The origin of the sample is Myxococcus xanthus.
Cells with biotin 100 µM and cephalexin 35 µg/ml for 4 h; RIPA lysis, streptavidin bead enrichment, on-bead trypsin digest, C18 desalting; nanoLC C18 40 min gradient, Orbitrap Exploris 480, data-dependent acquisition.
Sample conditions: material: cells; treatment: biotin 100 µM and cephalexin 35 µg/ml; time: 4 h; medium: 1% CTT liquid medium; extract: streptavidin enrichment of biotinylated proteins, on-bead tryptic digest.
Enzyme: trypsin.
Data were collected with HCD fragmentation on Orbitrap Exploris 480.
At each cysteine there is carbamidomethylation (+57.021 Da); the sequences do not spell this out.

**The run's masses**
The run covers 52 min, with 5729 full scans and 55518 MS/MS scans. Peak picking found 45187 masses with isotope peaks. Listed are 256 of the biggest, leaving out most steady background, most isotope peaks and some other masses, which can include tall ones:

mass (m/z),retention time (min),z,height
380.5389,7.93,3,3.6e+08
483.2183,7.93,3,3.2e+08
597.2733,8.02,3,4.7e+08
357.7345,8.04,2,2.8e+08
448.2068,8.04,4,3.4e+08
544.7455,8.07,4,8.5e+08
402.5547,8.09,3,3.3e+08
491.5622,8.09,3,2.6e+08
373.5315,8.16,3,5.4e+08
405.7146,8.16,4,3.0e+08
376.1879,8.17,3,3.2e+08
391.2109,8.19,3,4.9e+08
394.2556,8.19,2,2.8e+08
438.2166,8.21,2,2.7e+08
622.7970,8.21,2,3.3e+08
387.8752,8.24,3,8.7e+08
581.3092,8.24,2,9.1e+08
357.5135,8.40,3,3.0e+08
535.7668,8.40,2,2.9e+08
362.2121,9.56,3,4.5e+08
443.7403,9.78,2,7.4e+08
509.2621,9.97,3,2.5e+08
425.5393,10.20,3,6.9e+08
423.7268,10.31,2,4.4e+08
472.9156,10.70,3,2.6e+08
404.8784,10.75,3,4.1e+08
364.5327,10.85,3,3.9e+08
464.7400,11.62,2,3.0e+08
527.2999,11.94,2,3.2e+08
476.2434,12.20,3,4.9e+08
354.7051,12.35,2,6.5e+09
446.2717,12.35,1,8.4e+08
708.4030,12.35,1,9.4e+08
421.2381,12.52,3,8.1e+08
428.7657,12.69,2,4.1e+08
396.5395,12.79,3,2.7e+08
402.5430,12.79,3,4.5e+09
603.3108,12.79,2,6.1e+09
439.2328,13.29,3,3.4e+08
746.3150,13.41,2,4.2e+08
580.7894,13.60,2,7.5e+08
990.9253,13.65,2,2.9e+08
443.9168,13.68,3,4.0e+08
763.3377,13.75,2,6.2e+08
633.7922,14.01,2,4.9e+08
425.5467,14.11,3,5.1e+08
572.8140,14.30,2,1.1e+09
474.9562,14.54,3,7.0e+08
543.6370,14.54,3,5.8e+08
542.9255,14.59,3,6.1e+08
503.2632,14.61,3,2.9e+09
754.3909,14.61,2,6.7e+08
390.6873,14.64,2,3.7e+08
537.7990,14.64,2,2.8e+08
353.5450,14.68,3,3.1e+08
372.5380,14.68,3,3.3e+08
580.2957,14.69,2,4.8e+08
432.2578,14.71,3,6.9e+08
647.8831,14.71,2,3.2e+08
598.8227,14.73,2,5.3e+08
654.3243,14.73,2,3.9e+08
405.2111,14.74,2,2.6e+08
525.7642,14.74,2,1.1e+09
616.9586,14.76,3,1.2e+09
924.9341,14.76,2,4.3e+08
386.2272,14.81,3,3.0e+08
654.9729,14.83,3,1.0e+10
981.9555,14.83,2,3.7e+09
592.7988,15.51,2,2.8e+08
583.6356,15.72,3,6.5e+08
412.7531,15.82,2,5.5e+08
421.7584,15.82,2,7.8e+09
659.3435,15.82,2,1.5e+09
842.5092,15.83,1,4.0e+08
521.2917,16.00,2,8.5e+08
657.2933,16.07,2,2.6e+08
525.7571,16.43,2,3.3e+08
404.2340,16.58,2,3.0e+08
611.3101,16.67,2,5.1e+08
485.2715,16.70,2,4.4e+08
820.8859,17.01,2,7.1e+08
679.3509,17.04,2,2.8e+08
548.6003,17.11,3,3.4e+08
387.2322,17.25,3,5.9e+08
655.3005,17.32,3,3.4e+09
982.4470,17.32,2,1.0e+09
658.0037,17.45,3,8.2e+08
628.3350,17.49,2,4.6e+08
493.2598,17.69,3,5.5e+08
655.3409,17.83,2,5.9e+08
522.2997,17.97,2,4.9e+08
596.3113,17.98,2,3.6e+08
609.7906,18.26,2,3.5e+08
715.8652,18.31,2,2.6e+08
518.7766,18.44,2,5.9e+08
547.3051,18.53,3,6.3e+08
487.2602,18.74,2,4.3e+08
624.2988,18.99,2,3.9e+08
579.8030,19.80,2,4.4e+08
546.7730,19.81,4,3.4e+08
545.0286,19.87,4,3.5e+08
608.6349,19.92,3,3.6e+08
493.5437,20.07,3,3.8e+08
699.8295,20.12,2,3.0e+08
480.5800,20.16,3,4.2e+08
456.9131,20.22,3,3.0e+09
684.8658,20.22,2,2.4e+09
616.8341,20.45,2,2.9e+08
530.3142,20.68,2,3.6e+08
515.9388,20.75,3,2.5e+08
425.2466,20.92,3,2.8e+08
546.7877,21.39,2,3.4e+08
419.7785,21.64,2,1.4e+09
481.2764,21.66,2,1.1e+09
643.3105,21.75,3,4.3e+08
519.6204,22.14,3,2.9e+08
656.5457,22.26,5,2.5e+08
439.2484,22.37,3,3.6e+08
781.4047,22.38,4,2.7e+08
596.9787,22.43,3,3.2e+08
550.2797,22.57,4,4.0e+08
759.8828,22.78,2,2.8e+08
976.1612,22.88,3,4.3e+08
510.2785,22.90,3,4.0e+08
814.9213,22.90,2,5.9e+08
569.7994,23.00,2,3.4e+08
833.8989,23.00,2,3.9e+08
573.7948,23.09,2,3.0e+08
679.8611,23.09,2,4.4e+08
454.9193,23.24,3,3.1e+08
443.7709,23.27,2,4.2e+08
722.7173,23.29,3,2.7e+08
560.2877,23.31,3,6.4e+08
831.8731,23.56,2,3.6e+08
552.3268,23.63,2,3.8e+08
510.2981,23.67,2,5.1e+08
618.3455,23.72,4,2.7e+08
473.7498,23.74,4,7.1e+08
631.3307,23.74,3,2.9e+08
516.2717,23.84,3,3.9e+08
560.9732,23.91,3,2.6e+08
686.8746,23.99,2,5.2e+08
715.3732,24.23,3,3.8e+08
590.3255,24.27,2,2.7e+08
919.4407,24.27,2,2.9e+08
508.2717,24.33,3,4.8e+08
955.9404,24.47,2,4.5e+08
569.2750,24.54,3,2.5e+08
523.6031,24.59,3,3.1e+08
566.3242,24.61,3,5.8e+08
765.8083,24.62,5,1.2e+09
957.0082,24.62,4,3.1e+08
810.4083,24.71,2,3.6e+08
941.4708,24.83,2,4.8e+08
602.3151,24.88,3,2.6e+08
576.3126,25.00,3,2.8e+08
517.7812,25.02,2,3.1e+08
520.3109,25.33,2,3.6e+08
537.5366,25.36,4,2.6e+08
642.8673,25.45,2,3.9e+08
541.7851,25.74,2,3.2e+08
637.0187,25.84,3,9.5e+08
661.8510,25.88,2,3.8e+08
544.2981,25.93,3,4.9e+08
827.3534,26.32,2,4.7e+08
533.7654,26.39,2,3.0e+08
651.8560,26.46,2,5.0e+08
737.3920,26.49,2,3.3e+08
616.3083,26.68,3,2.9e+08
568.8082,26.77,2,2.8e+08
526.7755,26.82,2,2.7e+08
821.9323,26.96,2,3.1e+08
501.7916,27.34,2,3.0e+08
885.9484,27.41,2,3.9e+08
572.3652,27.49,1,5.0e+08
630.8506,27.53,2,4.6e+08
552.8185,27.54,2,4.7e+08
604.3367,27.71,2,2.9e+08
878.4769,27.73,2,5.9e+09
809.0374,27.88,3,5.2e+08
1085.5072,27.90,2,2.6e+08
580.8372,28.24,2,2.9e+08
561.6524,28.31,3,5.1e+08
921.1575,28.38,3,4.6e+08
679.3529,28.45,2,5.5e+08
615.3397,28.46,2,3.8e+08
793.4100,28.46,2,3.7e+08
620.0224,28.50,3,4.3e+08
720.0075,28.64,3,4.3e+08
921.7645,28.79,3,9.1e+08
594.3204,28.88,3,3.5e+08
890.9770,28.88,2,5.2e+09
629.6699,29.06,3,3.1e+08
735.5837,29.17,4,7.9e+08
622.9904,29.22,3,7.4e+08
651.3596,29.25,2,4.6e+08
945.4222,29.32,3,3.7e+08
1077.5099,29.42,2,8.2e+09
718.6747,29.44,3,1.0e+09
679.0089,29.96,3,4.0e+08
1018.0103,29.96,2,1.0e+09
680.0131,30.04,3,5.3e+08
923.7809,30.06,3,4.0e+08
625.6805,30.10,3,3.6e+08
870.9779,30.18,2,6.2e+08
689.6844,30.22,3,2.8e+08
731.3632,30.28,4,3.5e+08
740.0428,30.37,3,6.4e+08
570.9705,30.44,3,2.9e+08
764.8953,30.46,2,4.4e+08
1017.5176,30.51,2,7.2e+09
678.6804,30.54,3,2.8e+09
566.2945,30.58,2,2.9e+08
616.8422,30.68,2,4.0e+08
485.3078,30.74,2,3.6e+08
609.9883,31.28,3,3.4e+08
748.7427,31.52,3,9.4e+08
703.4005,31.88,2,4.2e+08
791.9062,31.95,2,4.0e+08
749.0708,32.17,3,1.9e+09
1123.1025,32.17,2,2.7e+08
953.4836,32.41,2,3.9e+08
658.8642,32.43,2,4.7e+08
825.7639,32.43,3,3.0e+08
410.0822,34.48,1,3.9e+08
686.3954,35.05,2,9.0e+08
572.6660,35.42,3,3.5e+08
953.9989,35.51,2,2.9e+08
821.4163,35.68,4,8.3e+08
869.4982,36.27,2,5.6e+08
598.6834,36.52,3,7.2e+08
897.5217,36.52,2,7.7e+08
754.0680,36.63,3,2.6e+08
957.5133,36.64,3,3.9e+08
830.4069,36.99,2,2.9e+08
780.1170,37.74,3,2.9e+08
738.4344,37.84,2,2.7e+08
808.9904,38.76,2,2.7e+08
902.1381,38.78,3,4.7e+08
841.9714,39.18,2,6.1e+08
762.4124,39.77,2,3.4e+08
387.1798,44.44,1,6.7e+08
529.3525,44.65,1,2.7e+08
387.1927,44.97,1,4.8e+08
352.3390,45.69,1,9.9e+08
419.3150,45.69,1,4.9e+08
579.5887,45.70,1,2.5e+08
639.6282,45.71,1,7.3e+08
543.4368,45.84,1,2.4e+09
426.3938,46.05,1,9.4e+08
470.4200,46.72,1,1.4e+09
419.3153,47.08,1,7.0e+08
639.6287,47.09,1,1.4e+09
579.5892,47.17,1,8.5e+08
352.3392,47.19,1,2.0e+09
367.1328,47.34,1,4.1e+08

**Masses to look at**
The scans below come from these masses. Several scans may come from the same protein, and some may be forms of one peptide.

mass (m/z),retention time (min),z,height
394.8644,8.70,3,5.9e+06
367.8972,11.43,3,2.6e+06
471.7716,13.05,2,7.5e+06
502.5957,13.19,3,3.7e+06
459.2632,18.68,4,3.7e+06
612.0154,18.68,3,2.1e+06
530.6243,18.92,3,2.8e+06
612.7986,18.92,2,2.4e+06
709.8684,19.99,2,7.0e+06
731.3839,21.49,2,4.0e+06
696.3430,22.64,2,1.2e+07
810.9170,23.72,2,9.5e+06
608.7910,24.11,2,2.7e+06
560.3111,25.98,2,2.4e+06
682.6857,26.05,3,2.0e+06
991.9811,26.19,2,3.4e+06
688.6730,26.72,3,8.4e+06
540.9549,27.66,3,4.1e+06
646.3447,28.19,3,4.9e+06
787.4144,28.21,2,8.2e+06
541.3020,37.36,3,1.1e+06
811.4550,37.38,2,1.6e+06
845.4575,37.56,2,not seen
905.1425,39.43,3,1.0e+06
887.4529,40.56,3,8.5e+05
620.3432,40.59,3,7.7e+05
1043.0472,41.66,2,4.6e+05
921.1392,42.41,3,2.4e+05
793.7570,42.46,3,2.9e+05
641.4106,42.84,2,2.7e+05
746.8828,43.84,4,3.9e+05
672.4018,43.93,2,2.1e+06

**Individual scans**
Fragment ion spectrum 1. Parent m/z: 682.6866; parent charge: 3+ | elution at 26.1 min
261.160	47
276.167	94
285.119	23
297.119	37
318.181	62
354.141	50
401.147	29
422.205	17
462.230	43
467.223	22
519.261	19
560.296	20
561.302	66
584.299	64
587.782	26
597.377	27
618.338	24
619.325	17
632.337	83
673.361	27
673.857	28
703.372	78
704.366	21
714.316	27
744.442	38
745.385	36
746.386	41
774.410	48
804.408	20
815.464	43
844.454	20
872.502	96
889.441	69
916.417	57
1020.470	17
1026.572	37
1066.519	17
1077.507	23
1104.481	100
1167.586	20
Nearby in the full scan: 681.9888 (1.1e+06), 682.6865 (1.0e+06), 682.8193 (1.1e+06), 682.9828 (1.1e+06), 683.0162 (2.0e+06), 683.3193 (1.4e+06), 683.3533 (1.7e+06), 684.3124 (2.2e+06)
Best candidate: VREVLFAGPGMDAAAVADTR
Est. probability: 0.99
Assignments: y2 (276.167), y4 (462.230), y5 (561.302), y6 (632.337), y7 (703.372), y8 (774.410), y9 (889.441), y10 (1020.470), y11 (1077.507), y12 2+ (587.782), b5 (597.377), b6 (744.442), b7 (815.464), b8 (872.502), b10 (1026.572), int(LF) (261.160), int(PGMD) (401.147)

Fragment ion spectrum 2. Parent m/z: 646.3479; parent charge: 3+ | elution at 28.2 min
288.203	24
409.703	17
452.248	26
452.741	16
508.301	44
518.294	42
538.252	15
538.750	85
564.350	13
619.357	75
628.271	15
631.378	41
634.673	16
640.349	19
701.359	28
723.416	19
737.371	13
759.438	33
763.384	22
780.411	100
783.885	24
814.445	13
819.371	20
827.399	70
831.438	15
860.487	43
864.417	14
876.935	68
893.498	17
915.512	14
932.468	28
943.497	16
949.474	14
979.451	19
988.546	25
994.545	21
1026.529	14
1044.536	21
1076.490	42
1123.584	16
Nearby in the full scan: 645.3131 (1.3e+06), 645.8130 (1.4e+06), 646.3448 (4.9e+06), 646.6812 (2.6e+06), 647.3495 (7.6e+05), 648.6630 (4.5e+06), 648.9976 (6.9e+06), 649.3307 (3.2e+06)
Best candidate: QWVLHDGIQTQLTELR
Est. probability: 0.90
Assignments: y2 (288.203), y4 (518.294), y5 (631.378), y6 (759.438), y7 (860.487), y8 (988.546), b7-H2O 2+ (409.703), b8-NH3 (932.468), p-H2O 3+ (640.349)

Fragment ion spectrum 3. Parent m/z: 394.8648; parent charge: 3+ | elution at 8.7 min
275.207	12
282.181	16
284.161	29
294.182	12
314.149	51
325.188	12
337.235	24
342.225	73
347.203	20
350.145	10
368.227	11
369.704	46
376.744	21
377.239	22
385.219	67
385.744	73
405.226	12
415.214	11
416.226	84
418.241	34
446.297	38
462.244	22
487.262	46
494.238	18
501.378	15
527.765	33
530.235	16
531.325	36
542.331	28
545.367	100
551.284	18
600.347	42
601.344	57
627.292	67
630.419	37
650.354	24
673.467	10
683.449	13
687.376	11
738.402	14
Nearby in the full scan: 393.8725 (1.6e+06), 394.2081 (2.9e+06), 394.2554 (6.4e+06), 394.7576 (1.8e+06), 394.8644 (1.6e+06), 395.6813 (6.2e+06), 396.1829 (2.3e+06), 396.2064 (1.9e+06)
Best candidate: GAMNAHGGVVNR
Est. probability: 0.90
Assignments: y6 (601.344), y7 (738.402), y7 2+ (369.704), y8 2+ (405.226), y9 2+ (462.244), y10 2+ (527.765)
Likely also present: TSLAPGSR, charge 2, m/z 394.72; its peaks: y4 (416.226), y5 (487.262), y6 (600.347), y7 (687.376)

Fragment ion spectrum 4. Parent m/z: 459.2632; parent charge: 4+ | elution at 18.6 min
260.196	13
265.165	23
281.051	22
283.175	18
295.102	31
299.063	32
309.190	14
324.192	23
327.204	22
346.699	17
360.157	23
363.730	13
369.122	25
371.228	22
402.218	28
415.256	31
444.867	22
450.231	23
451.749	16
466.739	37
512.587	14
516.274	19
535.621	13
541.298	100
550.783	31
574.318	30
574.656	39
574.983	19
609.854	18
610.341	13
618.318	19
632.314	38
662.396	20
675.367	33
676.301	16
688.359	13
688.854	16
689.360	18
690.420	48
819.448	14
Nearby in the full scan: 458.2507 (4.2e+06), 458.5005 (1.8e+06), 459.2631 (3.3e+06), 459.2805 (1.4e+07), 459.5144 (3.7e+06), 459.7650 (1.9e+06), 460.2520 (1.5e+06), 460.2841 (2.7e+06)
Best candidate: LVVARPGGHQEPAYLVK
Est. probability: 0.90
Assignments: y6 (690.420), y7 (819.448), y15 3+ (541.298), y16 3+ (574.318), y16 3+ M+1 (574.656)

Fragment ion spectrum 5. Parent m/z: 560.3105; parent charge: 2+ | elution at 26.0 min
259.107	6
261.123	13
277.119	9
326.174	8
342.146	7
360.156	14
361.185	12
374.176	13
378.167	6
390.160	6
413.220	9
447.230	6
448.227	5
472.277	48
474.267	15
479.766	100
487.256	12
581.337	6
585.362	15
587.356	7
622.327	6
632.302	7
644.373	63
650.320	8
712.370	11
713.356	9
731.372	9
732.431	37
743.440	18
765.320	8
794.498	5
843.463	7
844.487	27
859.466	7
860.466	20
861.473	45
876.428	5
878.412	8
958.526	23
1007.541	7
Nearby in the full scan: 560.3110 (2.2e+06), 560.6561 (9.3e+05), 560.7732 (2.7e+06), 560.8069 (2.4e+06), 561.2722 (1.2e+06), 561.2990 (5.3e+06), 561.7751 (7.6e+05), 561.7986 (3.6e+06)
Best candidate: IFGEILGQSR
Est. probability: 0.60
Assignments: y8 (859.466), b4 (447.230)
Likely also present: EFTVGLLGER, charge 2, m/z 560.80; its peaks: b2 (277.119), y3 (361.185), b3 (378.167), y4 (474.267), y6 (644.373), y7 (743.440), y8 (844.487)

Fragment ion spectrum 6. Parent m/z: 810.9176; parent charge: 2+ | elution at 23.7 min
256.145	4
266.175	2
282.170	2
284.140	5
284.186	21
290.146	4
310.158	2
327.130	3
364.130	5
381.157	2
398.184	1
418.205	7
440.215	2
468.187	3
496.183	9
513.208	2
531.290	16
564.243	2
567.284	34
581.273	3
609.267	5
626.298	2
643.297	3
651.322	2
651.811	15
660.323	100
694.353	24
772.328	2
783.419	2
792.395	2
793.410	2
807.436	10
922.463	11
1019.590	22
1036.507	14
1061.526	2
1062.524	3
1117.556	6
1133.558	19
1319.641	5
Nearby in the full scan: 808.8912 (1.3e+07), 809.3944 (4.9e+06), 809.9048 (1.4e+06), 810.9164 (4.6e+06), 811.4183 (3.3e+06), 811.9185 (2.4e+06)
Best candidate: AGGAFVPLDASYPAQR via the M+1 peak
Est. probability: 0.60
Assignments: y7 (792.395), y10 (1117.556)

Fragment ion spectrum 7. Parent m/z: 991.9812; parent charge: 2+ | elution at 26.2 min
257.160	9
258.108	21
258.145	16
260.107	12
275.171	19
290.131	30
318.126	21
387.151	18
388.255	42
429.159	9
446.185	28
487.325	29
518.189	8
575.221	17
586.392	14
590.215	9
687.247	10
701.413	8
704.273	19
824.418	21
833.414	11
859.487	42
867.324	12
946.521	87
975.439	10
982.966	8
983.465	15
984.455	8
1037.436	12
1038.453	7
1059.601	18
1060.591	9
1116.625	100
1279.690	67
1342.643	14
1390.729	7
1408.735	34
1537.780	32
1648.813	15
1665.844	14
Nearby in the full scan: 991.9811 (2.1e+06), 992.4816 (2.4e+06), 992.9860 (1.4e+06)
Best candidate: WMQEEYGLSGTDVVLQK
Est. probability: 0.99
Assignments: y2 (275.171), y3 (388.255), y4 (487.325), y5 (586.392), y6 (701.413), y8 (859.487), y9 (946.521), y10 (1059.601), y11 (1116.625), y12 (1279.690), y13 (1408.735), y14 (1537.780), y15 (1665.844), y15 2+ (833.414), b2 (318.126), b3 (446.185), b4 (575.221), b5 (704.273), b6 (867.324), b8 (1037.436), y2-H2O (257.160), y2-NH3 (258.145), y13-H2O (1390.729), y15-NH3 (1648.813), y15-H2O 2+ (824.418), b3-NH3 (429.159), b5-NH3 (687.247), a2 (290.131), p-H2O 2+ (982.966), p-NH3 2+ (983.465), int(QE) (258.108), int(MQ) (260.107), int(QEE) (387.151), int(MQEE) (518.189)

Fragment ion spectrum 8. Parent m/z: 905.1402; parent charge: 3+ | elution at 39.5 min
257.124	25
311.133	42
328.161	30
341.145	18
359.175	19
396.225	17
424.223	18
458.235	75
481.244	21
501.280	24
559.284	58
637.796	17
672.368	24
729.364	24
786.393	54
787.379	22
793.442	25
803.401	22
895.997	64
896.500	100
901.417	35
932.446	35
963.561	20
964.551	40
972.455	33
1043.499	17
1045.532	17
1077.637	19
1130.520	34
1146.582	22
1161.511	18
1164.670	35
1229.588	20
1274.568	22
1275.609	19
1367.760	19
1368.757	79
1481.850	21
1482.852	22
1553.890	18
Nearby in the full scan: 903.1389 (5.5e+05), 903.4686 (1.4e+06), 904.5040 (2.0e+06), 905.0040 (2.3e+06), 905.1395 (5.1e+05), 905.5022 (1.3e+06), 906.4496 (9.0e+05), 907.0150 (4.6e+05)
Best candidate: VLVESVAATPDQPLFTLEMLTPGER
Est. probability: 0.90
Assignments: y4 (458.235), y5 (559.284), y6 (672.368), y7 (803.401), y8 (932.446), y9 (1045.532), y10 (1146.582), int(PDQ) (341.145)

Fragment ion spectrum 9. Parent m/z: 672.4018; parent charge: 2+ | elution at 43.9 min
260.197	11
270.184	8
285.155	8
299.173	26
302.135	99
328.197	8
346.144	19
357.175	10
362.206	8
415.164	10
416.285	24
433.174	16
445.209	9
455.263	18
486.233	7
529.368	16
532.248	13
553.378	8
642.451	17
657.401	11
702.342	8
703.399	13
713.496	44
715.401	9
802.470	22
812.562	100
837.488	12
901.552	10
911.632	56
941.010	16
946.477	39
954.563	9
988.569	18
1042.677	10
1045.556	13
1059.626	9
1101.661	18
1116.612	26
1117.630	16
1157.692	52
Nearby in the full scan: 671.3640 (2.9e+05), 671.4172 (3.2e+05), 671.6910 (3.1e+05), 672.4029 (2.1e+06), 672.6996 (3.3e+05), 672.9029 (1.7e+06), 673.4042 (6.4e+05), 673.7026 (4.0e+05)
Best candidate: SVDMVVALLGVLK
Est. probability: 0.99
Assignments: y2 (260.197), y4 (416.285), y5 (529.368), y6 (642.451), y7 (713.496), y8 (812.562), y9 (911.632), y10 (1042.677), y11 (1157.692), b3 (302.135), b4 (433.174), b5 (532.248), b7 (702.342), b4-H2O (415.164), int(VVA) (270.184), int(VDM) (346.144), int(VDMV) (445.209)

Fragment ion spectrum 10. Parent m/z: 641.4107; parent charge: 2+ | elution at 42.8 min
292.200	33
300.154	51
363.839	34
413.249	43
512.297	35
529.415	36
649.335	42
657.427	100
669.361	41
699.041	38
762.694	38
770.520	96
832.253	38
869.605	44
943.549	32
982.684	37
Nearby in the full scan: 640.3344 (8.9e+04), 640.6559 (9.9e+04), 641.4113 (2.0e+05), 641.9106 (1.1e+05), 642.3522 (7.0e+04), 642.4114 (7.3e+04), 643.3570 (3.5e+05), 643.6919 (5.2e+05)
Best candidate: GLELVIGVLGALK
Est. probability: 0.90
Assignments: y7 (657.427), y8 (770.520), y10 (982.684), b3 (300.154), y6-NH3 2+ (292.200)

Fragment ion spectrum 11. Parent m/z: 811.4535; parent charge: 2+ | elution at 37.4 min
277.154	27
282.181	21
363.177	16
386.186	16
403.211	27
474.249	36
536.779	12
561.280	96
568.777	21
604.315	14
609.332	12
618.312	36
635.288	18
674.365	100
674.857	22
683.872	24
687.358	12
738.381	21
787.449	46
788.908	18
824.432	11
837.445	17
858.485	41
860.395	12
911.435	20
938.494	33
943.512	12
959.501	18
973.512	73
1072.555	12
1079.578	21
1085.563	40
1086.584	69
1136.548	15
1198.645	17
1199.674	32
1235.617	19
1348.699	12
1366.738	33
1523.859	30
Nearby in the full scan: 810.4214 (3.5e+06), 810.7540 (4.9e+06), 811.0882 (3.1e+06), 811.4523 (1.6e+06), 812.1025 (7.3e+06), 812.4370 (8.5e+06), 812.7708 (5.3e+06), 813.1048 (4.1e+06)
Best candidate: AALPALFTVEYSLAR
Est. probability: 0.99
Assignments: y5 (609.332), y6 (738.381), y7 (837.445), y8 (938.494), y9 (1085.563), y10 (1198.645), y12 (1366.738), y12 2+ (683.872)
Likely also present: YLSGQPHQPQVLLDALISAPMR, charge 3, m/z 812.09; its peaks: b2 (277.154), y3 (403.211), y4 (474.249), y5 (561.280), y6 (674.365), y7 (787.449), y8 (858.485), b8 (911.435), y9 (973.512), b10 (1136.548), y11 (1199.674), b11 (1235.617), b12 (1348.699), y14 (1523.859)

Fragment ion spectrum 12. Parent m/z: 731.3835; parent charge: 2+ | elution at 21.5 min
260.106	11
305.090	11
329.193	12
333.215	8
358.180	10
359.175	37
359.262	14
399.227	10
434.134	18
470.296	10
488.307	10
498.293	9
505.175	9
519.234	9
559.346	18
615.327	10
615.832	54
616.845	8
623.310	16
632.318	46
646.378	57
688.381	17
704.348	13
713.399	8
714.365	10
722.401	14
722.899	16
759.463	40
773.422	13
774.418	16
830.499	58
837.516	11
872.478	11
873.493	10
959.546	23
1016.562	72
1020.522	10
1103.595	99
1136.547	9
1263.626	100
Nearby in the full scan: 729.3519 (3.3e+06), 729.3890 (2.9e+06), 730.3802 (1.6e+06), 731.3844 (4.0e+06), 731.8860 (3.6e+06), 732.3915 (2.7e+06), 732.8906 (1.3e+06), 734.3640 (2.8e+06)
Best candidate: VVCSGEALSAELVK
Est. probability: 0.99
Assignments: y3 (359.262), y4 (488.307), y5 (559.346), y6 (646.378), y7 (759.463), y8 (830.499), y9 (959.546), y10 (1016.562), y11 (1103.595), y12 (1263.626), y12 2+ (632.318), b3 (359.175), y4-H2O (470.296), y12-H2O 2+ (623.310), int(VC) (260.106), int(CSG) (305.090), int(CSGE) (434.134)

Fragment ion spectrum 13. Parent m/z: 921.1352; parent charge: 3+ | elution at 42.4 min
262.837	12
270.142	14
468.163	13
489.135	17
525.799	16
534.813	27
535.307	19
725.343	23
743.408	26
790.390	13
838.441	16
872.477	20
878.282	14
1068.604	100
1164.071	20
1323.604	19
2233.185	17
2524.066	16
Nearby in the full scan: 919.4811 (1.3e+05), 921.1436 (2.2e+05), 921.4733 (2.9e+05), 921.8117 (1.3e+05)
Best candidate: DGDPLQVIDPASDWALPVTDLTGLPR
Est. probability: 0.60
Assignments: y8 (872.477), y10 (1068.604), y10 2+ (534.813), b7 (725.343), b8 (838.441), b13 (1323.604), y10-H2O 2+ (525.799)

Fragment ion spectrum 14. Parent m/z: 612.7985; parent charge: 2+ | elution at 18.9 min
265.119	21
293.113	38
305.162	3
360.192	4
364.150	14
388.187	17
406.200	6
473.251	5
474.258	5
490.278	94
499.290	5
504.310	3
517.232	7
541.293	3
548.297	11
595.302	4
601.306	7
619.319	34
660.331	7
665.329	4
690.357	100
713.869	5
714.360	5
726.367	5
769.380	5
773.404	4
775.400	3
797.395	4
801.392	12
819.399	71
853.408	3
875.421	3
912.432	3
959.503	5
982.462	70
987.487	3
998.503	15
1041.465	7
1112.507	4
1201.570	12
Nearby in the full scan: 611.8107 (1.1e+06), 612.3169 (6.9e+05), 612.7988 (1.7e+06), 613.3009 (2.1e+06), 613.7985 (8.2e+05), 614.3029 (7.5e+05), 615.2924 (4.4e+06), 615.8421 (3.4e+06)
Best candidate: ELYEAEPAFR
Est. probability: 0.99
Assignments: y4 (490.278), y5 (619.319), y6 (690.357), y7 (819.399), y8 (982.462), b3 (406.200), y2-NH3 (305.162), y4-NH3 (473.251), y5-H2O (601.306), y7-H2O (801.392), b3-H2O (388.187), b4-H2O (517.232), int(YE-CO) (265.119), int(YE) (293.113), int(YEA) (364.150)

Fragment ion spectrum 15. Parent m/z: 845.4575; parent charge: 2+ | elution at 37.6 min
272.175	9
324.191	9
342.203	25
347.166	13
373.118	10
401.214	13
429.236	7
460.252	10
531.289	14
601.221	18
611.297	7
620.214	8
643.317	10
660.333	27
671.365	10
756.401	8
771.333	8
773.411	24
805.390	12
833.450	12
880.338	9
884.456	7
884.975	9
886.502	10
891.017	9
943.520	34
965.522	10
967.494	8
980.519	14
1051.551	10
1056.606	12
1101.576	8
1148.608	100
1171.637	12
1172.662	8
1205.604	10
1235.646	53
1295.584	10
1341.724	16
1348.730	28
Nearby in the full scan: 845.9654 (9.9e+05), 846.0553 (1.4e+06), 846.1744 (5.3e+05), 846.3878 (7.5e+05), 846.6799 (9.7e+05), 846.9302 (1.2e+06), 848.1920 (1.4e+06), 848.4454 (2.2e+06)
Best candidate: ELVLSPAFFTALPER
Est. probability: 0.90
Assignments: y3 (401.214), y7 (833.450), y8 (980.519), y9 (1051.551), y10 (1148.608), y11 (1235.646), y12 (1348.730), b3 (342.203), b3-H2O (324.191)

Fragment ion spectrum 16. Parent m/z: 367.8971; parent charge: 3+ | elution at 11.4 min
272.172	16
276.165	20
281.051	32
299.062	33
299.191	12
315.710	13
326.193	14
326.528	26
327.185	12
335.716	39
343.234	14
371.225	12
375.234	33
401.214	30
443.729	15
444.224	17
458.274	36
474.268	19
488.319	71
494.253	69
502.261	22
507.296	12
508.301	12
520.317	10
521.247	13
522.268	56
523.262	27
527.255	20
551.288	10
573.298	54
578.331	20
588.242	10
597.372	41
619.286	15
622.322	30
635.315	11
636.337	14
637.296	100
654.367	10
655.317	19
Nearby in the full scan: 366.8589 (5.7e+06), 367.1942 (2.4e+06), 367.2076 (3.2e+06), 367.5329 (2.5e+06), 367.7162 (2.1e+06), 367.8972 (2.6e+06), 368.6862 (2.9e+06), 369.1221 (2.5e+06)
Best candidate: LRKPYTPVK
Est. probability: 0.60
Assignments: y3 (343.234), b6-H2O 2+ (371.225)

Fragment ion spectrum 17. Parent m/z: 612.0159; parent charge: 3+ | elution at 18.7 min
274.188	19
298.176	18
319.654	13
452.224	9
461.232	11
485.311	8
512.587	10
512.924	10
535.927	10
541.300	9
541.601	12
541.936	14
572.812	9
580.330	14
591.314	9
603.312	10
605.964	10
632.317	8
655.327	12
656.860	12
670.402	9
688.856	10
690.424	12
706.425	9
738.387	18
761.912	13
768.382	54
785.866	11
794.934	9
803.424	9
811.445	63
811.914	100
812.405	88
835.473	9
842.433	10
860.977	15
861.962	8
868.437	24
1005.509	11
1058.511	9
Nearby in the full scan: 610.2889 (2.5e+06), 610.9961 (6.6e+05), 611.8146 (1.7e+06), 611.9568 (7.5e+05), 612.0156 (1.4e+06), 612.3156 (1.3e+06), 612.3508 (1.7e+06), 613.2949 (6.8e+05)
Best candidate: LVVARPGGHQEPAYLVK
Est. probability: 0.90
Assignments: y6 (690.424), y14 2+ (761.912), y15 2+ (811.445), y15 3+ (541.300), y16 2+ (860.977), b11 2+ (572.812), b13 2+ (656.860), b14 2+ (738.387), b15 2+ (794.934), b16-H2O 2+ (835.473)

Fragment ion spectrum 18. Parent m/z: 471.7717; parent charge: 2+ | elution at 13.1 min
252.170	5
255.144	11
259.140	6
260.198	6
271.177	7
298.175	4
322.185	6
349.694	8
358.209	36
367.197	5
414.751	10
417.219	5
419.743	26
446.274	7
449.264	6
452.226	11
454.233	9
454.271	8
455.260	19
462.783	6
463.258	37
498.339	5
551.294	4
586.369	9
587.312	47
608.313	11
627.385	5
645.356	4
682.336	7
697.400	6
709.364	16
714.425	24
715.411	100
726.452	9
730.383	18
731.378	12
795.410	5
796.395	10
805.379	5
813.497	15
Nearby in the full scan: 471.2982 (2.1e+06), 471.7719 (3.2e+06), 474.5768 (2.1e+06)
Best candidate: LVEALGGQR
Est. probability: 0.75
Also possible: NIKDPLSR (confidence 0.10)
Assignments, taking the likeliest candidate: y4 (417.219), y7 (730.383), p-NH3 2+ (463.258)

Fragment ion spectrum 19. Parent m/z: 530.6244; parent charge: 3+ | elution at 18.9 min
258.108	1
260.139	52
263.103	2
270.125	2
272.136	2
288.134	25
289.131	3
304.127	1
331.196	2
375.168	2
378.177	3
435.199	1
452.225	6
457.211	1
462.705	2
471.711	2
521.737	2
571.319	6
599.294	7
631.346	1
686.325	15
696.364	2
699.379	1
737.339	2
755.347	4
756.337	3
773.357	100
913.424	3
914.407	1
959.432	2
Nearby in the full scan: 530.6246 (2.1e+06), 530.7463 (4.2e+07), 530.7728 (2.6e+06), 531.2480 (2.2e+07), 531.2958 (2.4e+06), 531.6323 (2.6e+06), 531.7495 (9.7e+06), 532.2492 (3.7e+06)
Best candidate: VVCSGEALSAELVKK
Est. probability: 0.60
Assignments: y13 2+ (696.364)
Likely also present: TWSSFYNR, charge 2, m/z 530.75; its peaks: b2 (288.134), b3 (375.168), y3 (452.225), y4 (599.294), y5 (686.325), y6 (773.357), y7 (959.432)

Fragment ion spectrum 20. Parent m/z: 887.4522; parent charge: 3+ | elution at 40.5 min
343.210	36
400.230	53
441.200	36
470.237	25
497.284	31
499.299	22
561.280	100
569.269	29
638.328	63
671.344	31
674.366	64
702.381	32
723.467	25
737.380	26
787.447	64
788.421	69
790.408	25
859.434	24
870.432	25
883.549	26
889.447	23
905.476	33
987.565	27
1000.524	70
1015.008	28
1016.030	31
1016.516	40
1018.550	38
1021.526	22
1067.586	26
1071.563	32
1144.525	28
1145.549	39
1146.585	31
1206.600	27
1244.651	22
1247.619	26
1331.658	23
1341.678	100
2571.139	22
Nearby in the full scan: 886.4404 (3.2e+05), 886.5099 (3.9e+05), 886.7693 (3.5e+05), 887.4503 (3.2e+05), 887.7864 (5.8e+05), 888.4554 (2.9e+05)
Best candidate: QQVNPAPAVWDLPVEDLSAMVGPAR
Est. probability: 0.99
Assignments: y3 (343.210), y4 (400.230), y5 (499.299), y8 (788.421), y10 (1016.516), y11 (1145.549), y12 (1244.651), y13 (1341.678), y13 2+ (671.344), b4 (470.237), b6 (638.328), b9 (905.476), b11 (1206.600), int(PVED) (441.200), int(PAVWD) (569.269)

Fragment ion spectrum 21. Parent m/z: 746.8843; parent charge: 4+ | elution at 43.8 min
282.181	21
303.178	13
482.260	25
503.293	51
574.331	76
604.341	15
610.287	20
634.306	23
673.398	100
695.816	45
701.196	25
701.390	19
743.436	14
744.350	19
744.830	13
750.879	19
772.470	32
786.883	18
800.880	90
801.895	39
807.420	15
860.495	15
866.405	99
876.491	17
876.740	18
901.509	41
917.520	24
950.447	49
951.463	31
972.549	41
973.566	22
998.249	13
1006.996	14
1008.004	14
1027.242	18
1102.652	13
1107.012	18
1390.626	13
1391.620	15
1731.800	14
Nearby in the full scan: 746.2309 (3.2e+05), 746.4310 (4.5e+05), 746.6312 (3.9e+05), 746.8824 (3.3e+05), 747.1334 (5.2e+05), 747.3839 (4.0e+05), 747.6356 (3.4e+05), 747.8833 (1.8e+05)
Best candidate: MPAPHAFHSADVEPLMPALAEVVASLQR
Est. probability: 0.90
Assignments: y2 (303.178), y4 (503.293), y5 (574.331), y6 (673.398), y7 (772.470), y8 (901.509), y9 (972.549), b13 (1390.626), b13 2+ (695.816), b14 2+ (744.350), b15 2+ (800.880), b16 (1731.800), b16 2+ (866.405), b17 3+ (610.287), b18 2+ (950.447), b19 2+ (1006.996), int(PAL) (282.181), int(PALAE) (482.260), b13 M+1 (1391.620)

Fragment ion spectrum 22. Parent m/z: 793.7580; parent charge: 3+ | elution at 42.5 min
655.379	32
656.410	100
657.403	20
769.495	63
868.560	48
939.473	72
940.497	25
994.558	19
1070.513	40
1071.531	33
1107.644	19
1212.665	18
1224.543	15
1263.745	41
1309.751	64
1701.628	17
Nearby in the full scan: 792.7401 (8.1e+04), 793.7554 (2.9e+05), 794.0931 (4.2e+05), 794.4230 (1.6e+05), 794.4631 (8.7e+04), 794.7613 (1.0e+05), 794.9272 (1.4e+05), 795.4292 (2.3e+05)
Best candidate: MPPGAMLAVAMPESQVLPLLTGR
Est. probability: 0.60
Assignments: y6 (656.410), y7 (769.495), y8 (868.560), y12 (1309.751), y12 2+ (655.379), b10 (939.473), b11 (1070.513)

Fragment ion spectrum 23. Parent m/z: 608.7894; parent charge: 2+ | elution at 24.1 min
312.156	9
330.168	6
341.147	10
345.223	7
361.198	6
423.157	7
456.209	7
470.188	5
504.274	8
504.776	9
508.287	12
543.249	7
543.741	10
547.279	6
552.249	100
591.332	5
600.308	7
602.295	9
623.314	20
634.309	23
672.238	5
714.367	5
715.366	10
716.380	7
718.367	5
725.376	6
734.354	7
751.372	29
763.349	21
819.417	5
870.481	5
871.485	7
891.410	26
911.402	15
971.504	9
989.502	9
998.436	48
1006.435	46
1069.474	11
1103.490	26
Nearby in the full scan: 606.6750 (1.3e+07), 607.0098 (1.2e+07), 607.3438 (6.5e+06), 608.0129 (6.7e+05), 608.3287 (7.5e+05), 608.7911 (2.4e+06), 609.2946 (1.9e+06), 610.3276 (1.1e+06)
Best candidate: LPDQESWWR
Est. probability: 0.99
Assignments: y2 (361.198), y3 (547.279), y4 (634.309), y5 (763.349), y6 (891.410), y7 (1006.435), y8 (1103.490), y8 2+ (552.249), y8-H2O 2+ (543.249), y8-NH3 2+ (543.741), int(PDQ) (341.147), int(PDQE) (470.188)

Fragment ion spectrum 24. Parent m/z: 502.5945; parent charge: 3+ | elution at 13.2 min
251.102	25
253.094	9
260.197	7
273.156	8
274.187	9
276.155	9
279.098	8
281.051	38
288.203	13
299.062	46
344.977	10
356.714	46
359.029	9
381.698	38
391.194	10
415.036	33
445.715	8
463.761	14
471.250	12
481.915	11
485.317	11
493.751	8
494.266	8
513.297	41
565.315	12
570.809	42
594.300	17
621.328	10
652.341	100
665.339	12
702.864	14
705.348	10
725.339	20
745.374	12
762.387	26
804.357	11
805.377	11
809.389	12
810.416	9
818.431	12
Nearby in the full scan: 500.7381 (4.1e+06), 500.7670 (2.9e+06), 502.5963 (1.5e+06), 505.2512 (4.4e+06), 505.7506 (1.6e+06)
Best candidate: TTYDVVDGRPVQR
Est. probability: 0.99
Assignments: y6 2+ (356.714), y8 2+ (463.761), y9 2+ (513.297), y10 2+ (570.809), y11 2+ (652.341), y12 2+ (702.864), y7-NH3 (810.416)

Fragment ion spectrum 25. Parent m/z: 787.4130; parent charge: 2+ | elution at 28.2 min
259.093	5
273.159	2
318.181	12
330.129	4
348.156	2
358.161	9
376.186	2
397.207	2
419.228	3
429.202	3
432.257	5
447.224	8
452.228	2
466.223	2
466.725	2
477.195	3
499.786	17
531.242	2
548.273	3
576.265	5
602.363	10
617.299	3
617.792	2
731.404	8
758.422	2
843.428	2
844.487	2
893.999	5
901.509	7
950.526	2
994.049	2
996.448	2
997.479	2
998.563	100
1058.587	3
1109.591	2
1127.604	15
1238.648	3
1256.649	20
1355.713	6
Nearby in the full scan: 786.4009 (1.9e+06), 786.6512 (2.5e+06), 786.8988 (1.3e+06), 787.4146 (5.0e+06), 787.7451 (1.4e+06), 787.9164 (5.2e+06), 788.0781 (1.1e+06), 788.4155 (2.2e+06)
Best candidate: AFVEEPGLEGLGSLR
Est. probability: 0.99
Assignments: y4 (432.257), y6 (602.363), y7 (731.404), y8 (844.487), y9 (901.509), y10 (998.563), y10 2+ (499.786), y11 (1127.604), y12 (1256.649), y13 (1355.713), b3 (318.181), b4 (447.224), b5 (576.265), b8 (843.428), y11-H2O (1109.591), y12-H2O (1238.648), a4 (419.228), a5 (548.273), int(EE) (259.093), int(VEE) (358.161), int(FVE) (376.186), int(EPGL) (397.207)

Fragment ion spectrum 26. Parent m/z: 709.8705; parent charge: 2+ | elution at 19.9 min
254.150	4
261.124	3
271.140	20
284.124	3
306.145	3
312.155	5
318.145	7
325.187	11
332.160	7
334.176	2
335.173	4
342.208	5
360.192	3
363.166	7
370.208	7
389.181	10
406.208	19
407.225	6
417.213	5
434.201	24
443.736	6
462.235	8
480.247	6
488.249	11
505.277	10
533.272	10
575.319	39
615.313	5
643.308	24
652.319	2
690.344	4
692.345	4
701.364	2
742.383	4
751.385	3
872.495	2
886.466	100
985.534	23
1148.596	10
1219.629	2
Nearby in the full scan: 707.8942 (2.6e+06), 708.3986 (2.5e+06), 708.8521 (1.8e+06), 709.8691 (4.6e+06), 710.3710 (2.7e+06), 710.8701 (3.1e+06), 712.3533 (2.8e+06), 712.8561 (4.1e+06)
Best candidate: AGAAYVPVDPAYPK
Est. probability: 0.99
Assignments: y3 (407.225), y5 (575.319), y6 (690.344), y8 (886.466), y8 2+ (443.736), y9 (985.534), y10 (1148.596), y11 (1219.629), b4 (271.140), b5 (434.201), b6 (533.272), a5 (406.208), a6 (505.277), int(YP) (261.124), int(DPA) (284.124), int(AAY) (306.145), int(PVD) (312.155), int(PAY) (332.160), int(AYV) (334.176), int(YVP) (360.192), int(GAAY) (363.166), int(PVDPA) (480.247), int(PVDPAY) (643.308)

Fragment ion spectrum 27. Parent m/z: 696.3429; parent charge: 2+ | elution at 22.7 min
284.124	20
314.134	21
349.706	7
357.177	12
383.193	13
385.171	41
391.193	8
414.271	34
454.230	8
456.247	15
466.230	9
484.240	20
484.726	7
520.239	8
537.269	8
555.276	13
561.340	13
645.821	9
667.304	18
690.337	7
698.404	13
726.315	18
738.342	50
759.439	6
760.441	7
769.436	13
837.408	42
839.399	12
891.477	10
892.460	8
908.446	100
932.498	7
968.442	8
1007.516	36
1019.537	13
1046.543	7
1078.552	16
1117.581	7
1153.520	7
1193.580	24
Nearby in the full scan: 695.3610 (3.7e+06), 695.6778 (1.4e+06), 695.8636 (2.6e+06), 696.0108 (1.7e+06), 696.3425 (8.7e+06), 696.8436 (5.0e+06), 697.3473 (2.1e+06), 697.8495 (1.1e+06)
Best candidate: TPDAVAVAFESER
Est. probability: 0.99
Assignments: y3 (391.193), y4 (520.239), y5 (667.304), y6 (738.342), y7 (837.408), y8 (908.446), y9 (1007.516), y10 (1078.552), y11 (1193.580), y12 2+ (645.821), b3 (314.134), b4 (385.171), b5 (484.240), b6 (555.276), b5-H2O (466.230), b6-H2O (537.269), a4 (357.177), a5 (456.247), int(PDA) (284.124), int(PDAV) (383.193), int(PDAVA) (454.230)

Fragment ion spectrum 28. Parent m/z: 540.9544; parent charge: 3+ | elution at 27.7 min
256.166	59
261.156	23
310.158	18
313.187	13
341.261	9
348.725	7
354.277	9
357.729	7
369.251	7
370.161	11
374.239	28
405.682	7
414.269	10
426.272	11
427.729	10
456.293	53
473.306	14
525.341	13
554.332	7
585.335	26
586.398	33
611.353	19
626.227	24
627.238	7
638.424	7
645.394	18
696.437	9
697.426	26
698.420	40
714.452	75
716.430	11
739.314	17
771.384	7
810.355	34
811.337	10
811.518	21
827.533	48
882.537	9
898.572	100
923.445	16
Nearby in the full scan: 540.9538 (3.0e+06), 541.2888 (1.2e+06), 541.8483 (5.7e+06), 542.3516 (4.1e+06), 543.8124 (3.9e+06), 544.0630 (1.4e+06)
Best candidate: AHADACLALLEPALR
Est. probability: 0.90
Assignments: y4 (456.293), y5 (585.335), y6 (698.420), y7 (811.518), y8 (882.537), b6 (626.227), b7 (739.314), b7 2+ (370.161), b8 (810.355), b8 2+ (405.682), b9 (923.445)
Likely also present: ALAIQLVINK, charge 2, m/z 541.85; its peaks: b3 (256.166), y2 (261.156), b4 (369.251), y3 (374.239), y4 (473.306), y6 (714.452), y7 (827.533), y8 (898.572)

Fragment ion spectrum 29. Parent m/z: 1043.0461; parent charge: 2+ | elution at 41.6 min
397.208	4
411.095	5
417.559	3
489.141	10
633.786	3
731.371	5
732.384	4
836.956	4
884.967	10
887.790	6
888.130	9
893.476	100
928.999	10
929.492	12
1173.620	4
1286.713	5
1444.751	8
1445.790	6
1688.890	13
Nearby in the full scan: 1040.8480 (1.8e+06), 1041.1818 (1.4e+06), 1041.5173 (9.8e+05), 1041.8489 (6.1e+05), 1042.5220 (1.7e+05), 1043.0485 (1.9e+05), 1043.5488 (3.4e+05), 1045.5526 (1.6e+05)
Best candidate: VEAPPFGTLTDLIEAQVER
Est. probability: 0.90
Assignments: y6 (731.371), y10 (1173.620), y11 (1286.713), y13 (1444.751), y15 (1688.890), y16 2+ (893.476), y17 2+ (928.999), b4 (397.208), y16-NH3 2+ (884.967)

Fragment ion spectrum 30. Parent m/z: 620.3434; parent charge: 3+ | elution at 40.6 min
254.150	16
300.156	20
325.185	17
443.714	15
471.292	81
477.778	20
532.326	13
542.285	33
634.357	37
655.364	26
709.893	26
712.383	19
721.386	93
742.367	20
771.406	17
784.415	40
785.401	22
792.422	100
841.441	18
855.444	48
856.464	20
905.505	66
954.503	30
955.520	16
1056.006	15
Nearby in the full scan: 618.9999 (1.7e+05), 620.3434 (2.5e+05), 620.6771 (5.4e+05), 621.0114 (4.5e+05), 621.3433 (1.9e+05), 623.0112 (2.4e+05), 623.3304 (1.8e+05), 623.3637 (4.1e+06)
Best candidate: IELGEIEAVLASYPGVAK
Est. probability: 0.99
Assignments: y5 (471.292), y6 (634.357), y7 (721.386), y8 (792.422), y9 (905.505), b5 (542.285), b6 (655.364), b7 (784.415), b8 (855.444), b9 (954.503), int(PGV) (254.150), int(ELG) (300.156), int(PGVA) (325.185)

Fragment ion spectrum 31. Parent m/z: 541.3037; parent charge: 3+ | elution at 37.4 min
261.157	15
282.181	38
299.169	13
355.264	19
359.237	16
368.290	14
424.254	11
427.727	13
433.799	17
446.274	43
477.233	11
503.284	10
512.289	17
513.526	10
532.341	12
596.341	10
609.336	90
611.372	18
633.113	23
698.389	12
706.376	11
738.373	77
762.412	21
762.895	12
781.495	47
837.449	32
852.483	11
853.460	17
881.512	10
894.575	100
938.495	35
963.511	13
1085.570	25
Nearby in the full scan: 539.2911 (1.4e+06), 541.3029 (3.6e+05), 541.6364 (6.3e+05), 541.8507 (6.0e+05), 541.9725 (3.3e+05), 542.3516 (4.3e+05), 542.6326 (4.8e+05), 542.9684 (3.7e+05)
Same neutral mass as scan 11, at another charge and at about the same time. Shared peaks include that scan's y5, y6, y7, y8 and y9.
Best candidate: AALPALFTVEYSLAR
Est. probability: 0.99
Assignments: y3 (359.237), y4 (446.274), y5 (609.336), y6 (738.373), y7 (837.449), y8 (938.495), y9 (1085.570), b5 (424.254), int(ALP) (282.181), int(FTVE) (477.233)

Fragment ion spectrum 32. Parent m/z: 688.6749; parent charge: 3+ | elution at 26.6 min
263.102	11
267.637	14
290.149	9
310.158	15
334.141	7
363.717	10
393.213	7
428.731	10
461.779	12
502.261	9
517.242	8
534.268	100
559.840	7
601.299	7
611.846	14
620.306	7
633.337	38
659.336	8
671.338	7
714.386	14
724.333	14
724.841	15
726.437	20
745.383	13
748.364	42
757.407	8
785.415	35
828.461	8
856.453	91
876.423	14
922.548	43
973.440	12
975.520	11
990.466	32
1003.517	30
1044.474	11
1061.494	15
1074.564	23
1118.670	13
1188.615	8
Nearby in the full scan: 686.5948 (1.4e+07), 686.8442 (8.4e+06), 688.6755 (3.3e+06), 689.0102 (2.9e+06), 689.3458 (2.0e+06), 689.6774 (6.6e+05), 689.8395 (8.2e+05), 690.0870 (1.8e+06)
Best candidate: VREESLAAFANQDVPFDR
Est. probability: 0.99
Assignments: y2 (290.149), y4 (534.268), y4 2+ (267.637), y5 (633.337), y6 (748.364), y7 (876.423), y8 (990.466), y9 (1061.494), b5 (601.299), b6 (714.386), b7 (785.415), b7 2+ (393.213), b8 (856.453), b8 2+ (428.731), b9 (1003.517), b9 2+ (502.261), b10 (1074.564), b11 (1188.615), y4-NH3 (517.242), y8-NH3 (973.440), y9-NH3 (1044.474), a8 (828.461), int(FD) (263.102)

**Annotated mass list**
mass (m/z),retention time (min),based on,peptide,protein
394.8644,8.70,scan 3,GAMNAHGGVVNR,Non-ribosomal peptide synthetase/polyketide synthase (Q1D5W2)
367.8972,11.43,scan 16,LRKPYTPVK (uncertain),"Non-ribosomal peptide synthetase/polyketide synthase (Q1D5W2), if the peptide is right"
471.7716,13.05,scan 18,LVEALGGQR (uncertain),"Non-ribosomal peptide synthetase/polyketide synthase (Q1D5W2), if the peptide is right"
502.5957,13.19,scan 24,TTYDVVDGRPVQR,Non-ribosomal peptide synthetase/polyketide synthase (Q1D5W2)
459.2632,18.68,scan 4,LVVARPGGHQEPAYLVK,Non-ribosomal peptide synthetase/polyketide synthase (Q1D5W2)
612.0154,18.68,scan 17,LVVARPGGHQEPAYLVK,Non-ribosomal peptide synthetase/polyketide synthase (Q1D5W2)
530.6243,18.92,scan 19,VVCSGEALSAELVKK (uncertain),"Non-ribosomal peptide synthetase/polyketide synthase (Q1D5W2), if the peptide is right"
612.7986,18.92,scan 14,ELYEAEPAFR,Non-ribosomal peptide synthetase/polyketide synthase (Q1D5W2)
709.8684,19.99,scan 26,AGAAYVPVDPAYPK,Non-ribosomal peptide synthetase/polyketide synthase (Q1D5W2)
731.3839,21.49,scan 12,VVCSGEALSAELVK,Non-ribosomal peptide synthetase/polyketide synthase (Q1D5W2)
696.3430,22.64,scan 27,TPDAVAVAFESER,Non-ribosomal peptide synthetase/polyketide synthase (Q1D5W2)
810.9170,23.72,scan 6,AGGAFVPLDASYPAQR via the M+1 peak (uncertain),"Non-ribosomal peptide synthetase/polyketide synthase (Q1D5W2), if the peptide is right"
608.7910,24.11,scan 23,LPDQESWWR,Non-ribosomal peptide synthetase/polyketide synthase (Q1D5W2)
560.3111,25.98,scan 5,IFGEILGQSR (uncertain),"Non-ribosomal peptide synthetase/polyketide synthase (Q1D5W2), if the peptide is right"
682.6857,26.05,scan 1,VREVLFAGPGMDAAAVADTR,Non-ribosomal peptide synthetase/polyketide synthase (Q1D5W2)
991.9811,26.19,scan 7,WMQEEYGLSGTDVVLQK,Non-ribosomal peptide synthetase/polyketide synthase (Q1D5W2)
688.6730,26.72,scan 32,VREESLAAFANQDVPFDR,Non-ribosomal peptide synthetase/polyketide synthase (Q1D5W2)
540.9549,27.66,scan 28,AHADACLALLEPALR,Non-ribosomal peptide synthetase/polyketide synthase (Q1D5W2)
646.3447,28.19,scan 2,QWVLHDGIQTQLTELR,Non-ribosomal peptide synthetase/polyketide synthase (Q1D5W2)
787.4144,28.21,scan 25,AFVEEPGLEGLGSLR,Non-ribosomal peptide synthetase/polyketide synthase (Q1D5W2)
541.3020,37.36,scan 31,AALPALFTVEYSLAR,Non-ribosomal peptide synthetase/polyketide synthase (Q1D5W2)
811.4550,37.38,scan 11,AALPALFTVEYSLAR,Non-ribosomal peptide synthetase/polyketide synthase (Q1D5W2)
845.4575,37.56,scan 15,ELVLSPAFFTALPER,Non-ribosomal peptide synthetase/polyketide synthase (Q1D5W2)
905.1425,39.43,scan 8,VLVESVAATPDQPLFTLEMLTPGER,Non-ribosomal peptide synthetase/polyketide synthase (Q1D5W2)
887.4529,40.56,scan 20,QQVNPAPAVWDLPVEDLSAMVGPAR,Non-ribosomal peptide synthetase/polyketide synthase (Q1D5W2)
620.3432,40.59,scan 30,IELGEIEAVLASYPGVAK,a variant or close relative of Non-ribosomal peptide synthetase/polyketide synthase (Q1D5W2)
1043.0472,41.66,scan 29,VEAPPFGTLTDLIEAQVER,Non-ribosomal peptide synthetase/polyketide synthase (Q1D5W2)
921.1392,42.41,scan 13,DGDPLQVIDPASDWALPVTDLTGLPR (uncertain),"Non-ribosomal peptide synthetase/polyketide synthase (Q1D5W2), if the peptide is right"
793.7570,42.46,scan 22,MPPGAMLAVAMPESQVLPLLTGR (uncertain),"Non-ribosomal peptide synthetase/polyketide synthase (Q1D5W2), if the peptide is right"
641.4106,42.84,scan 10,GLELVIGVLGALK,Non-ribosomal peptide synthetase/polyketide synthase (Q1D5W2)
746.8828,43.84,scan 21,MPAPHAFHSADVEPLMPALAEVVASLQR,Non-ribosomal peptide synthetase/polyketide synthase (Q1D5W2)
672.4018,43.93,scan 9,SVDMVVALLGVLK,Non-ribosomal peptide synthetase/polyketide synthase (Q1D5W2)

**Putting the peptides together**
- Scans 1, 2, 3, 4, 7, 8, 9, 10, 11, 12, 14, 15, 17, 20, 21, 23, 24, 25, 26, 27, 28, 29, 30, 31 and 32: 23 peptides of Non-ribosomal peptide synthetase/polyketide synthase (MXAN_3779, Q1D5W2) or of its close relatives. Scans 5, 6, 13, 16, 18, 19 and 22 may belong here too.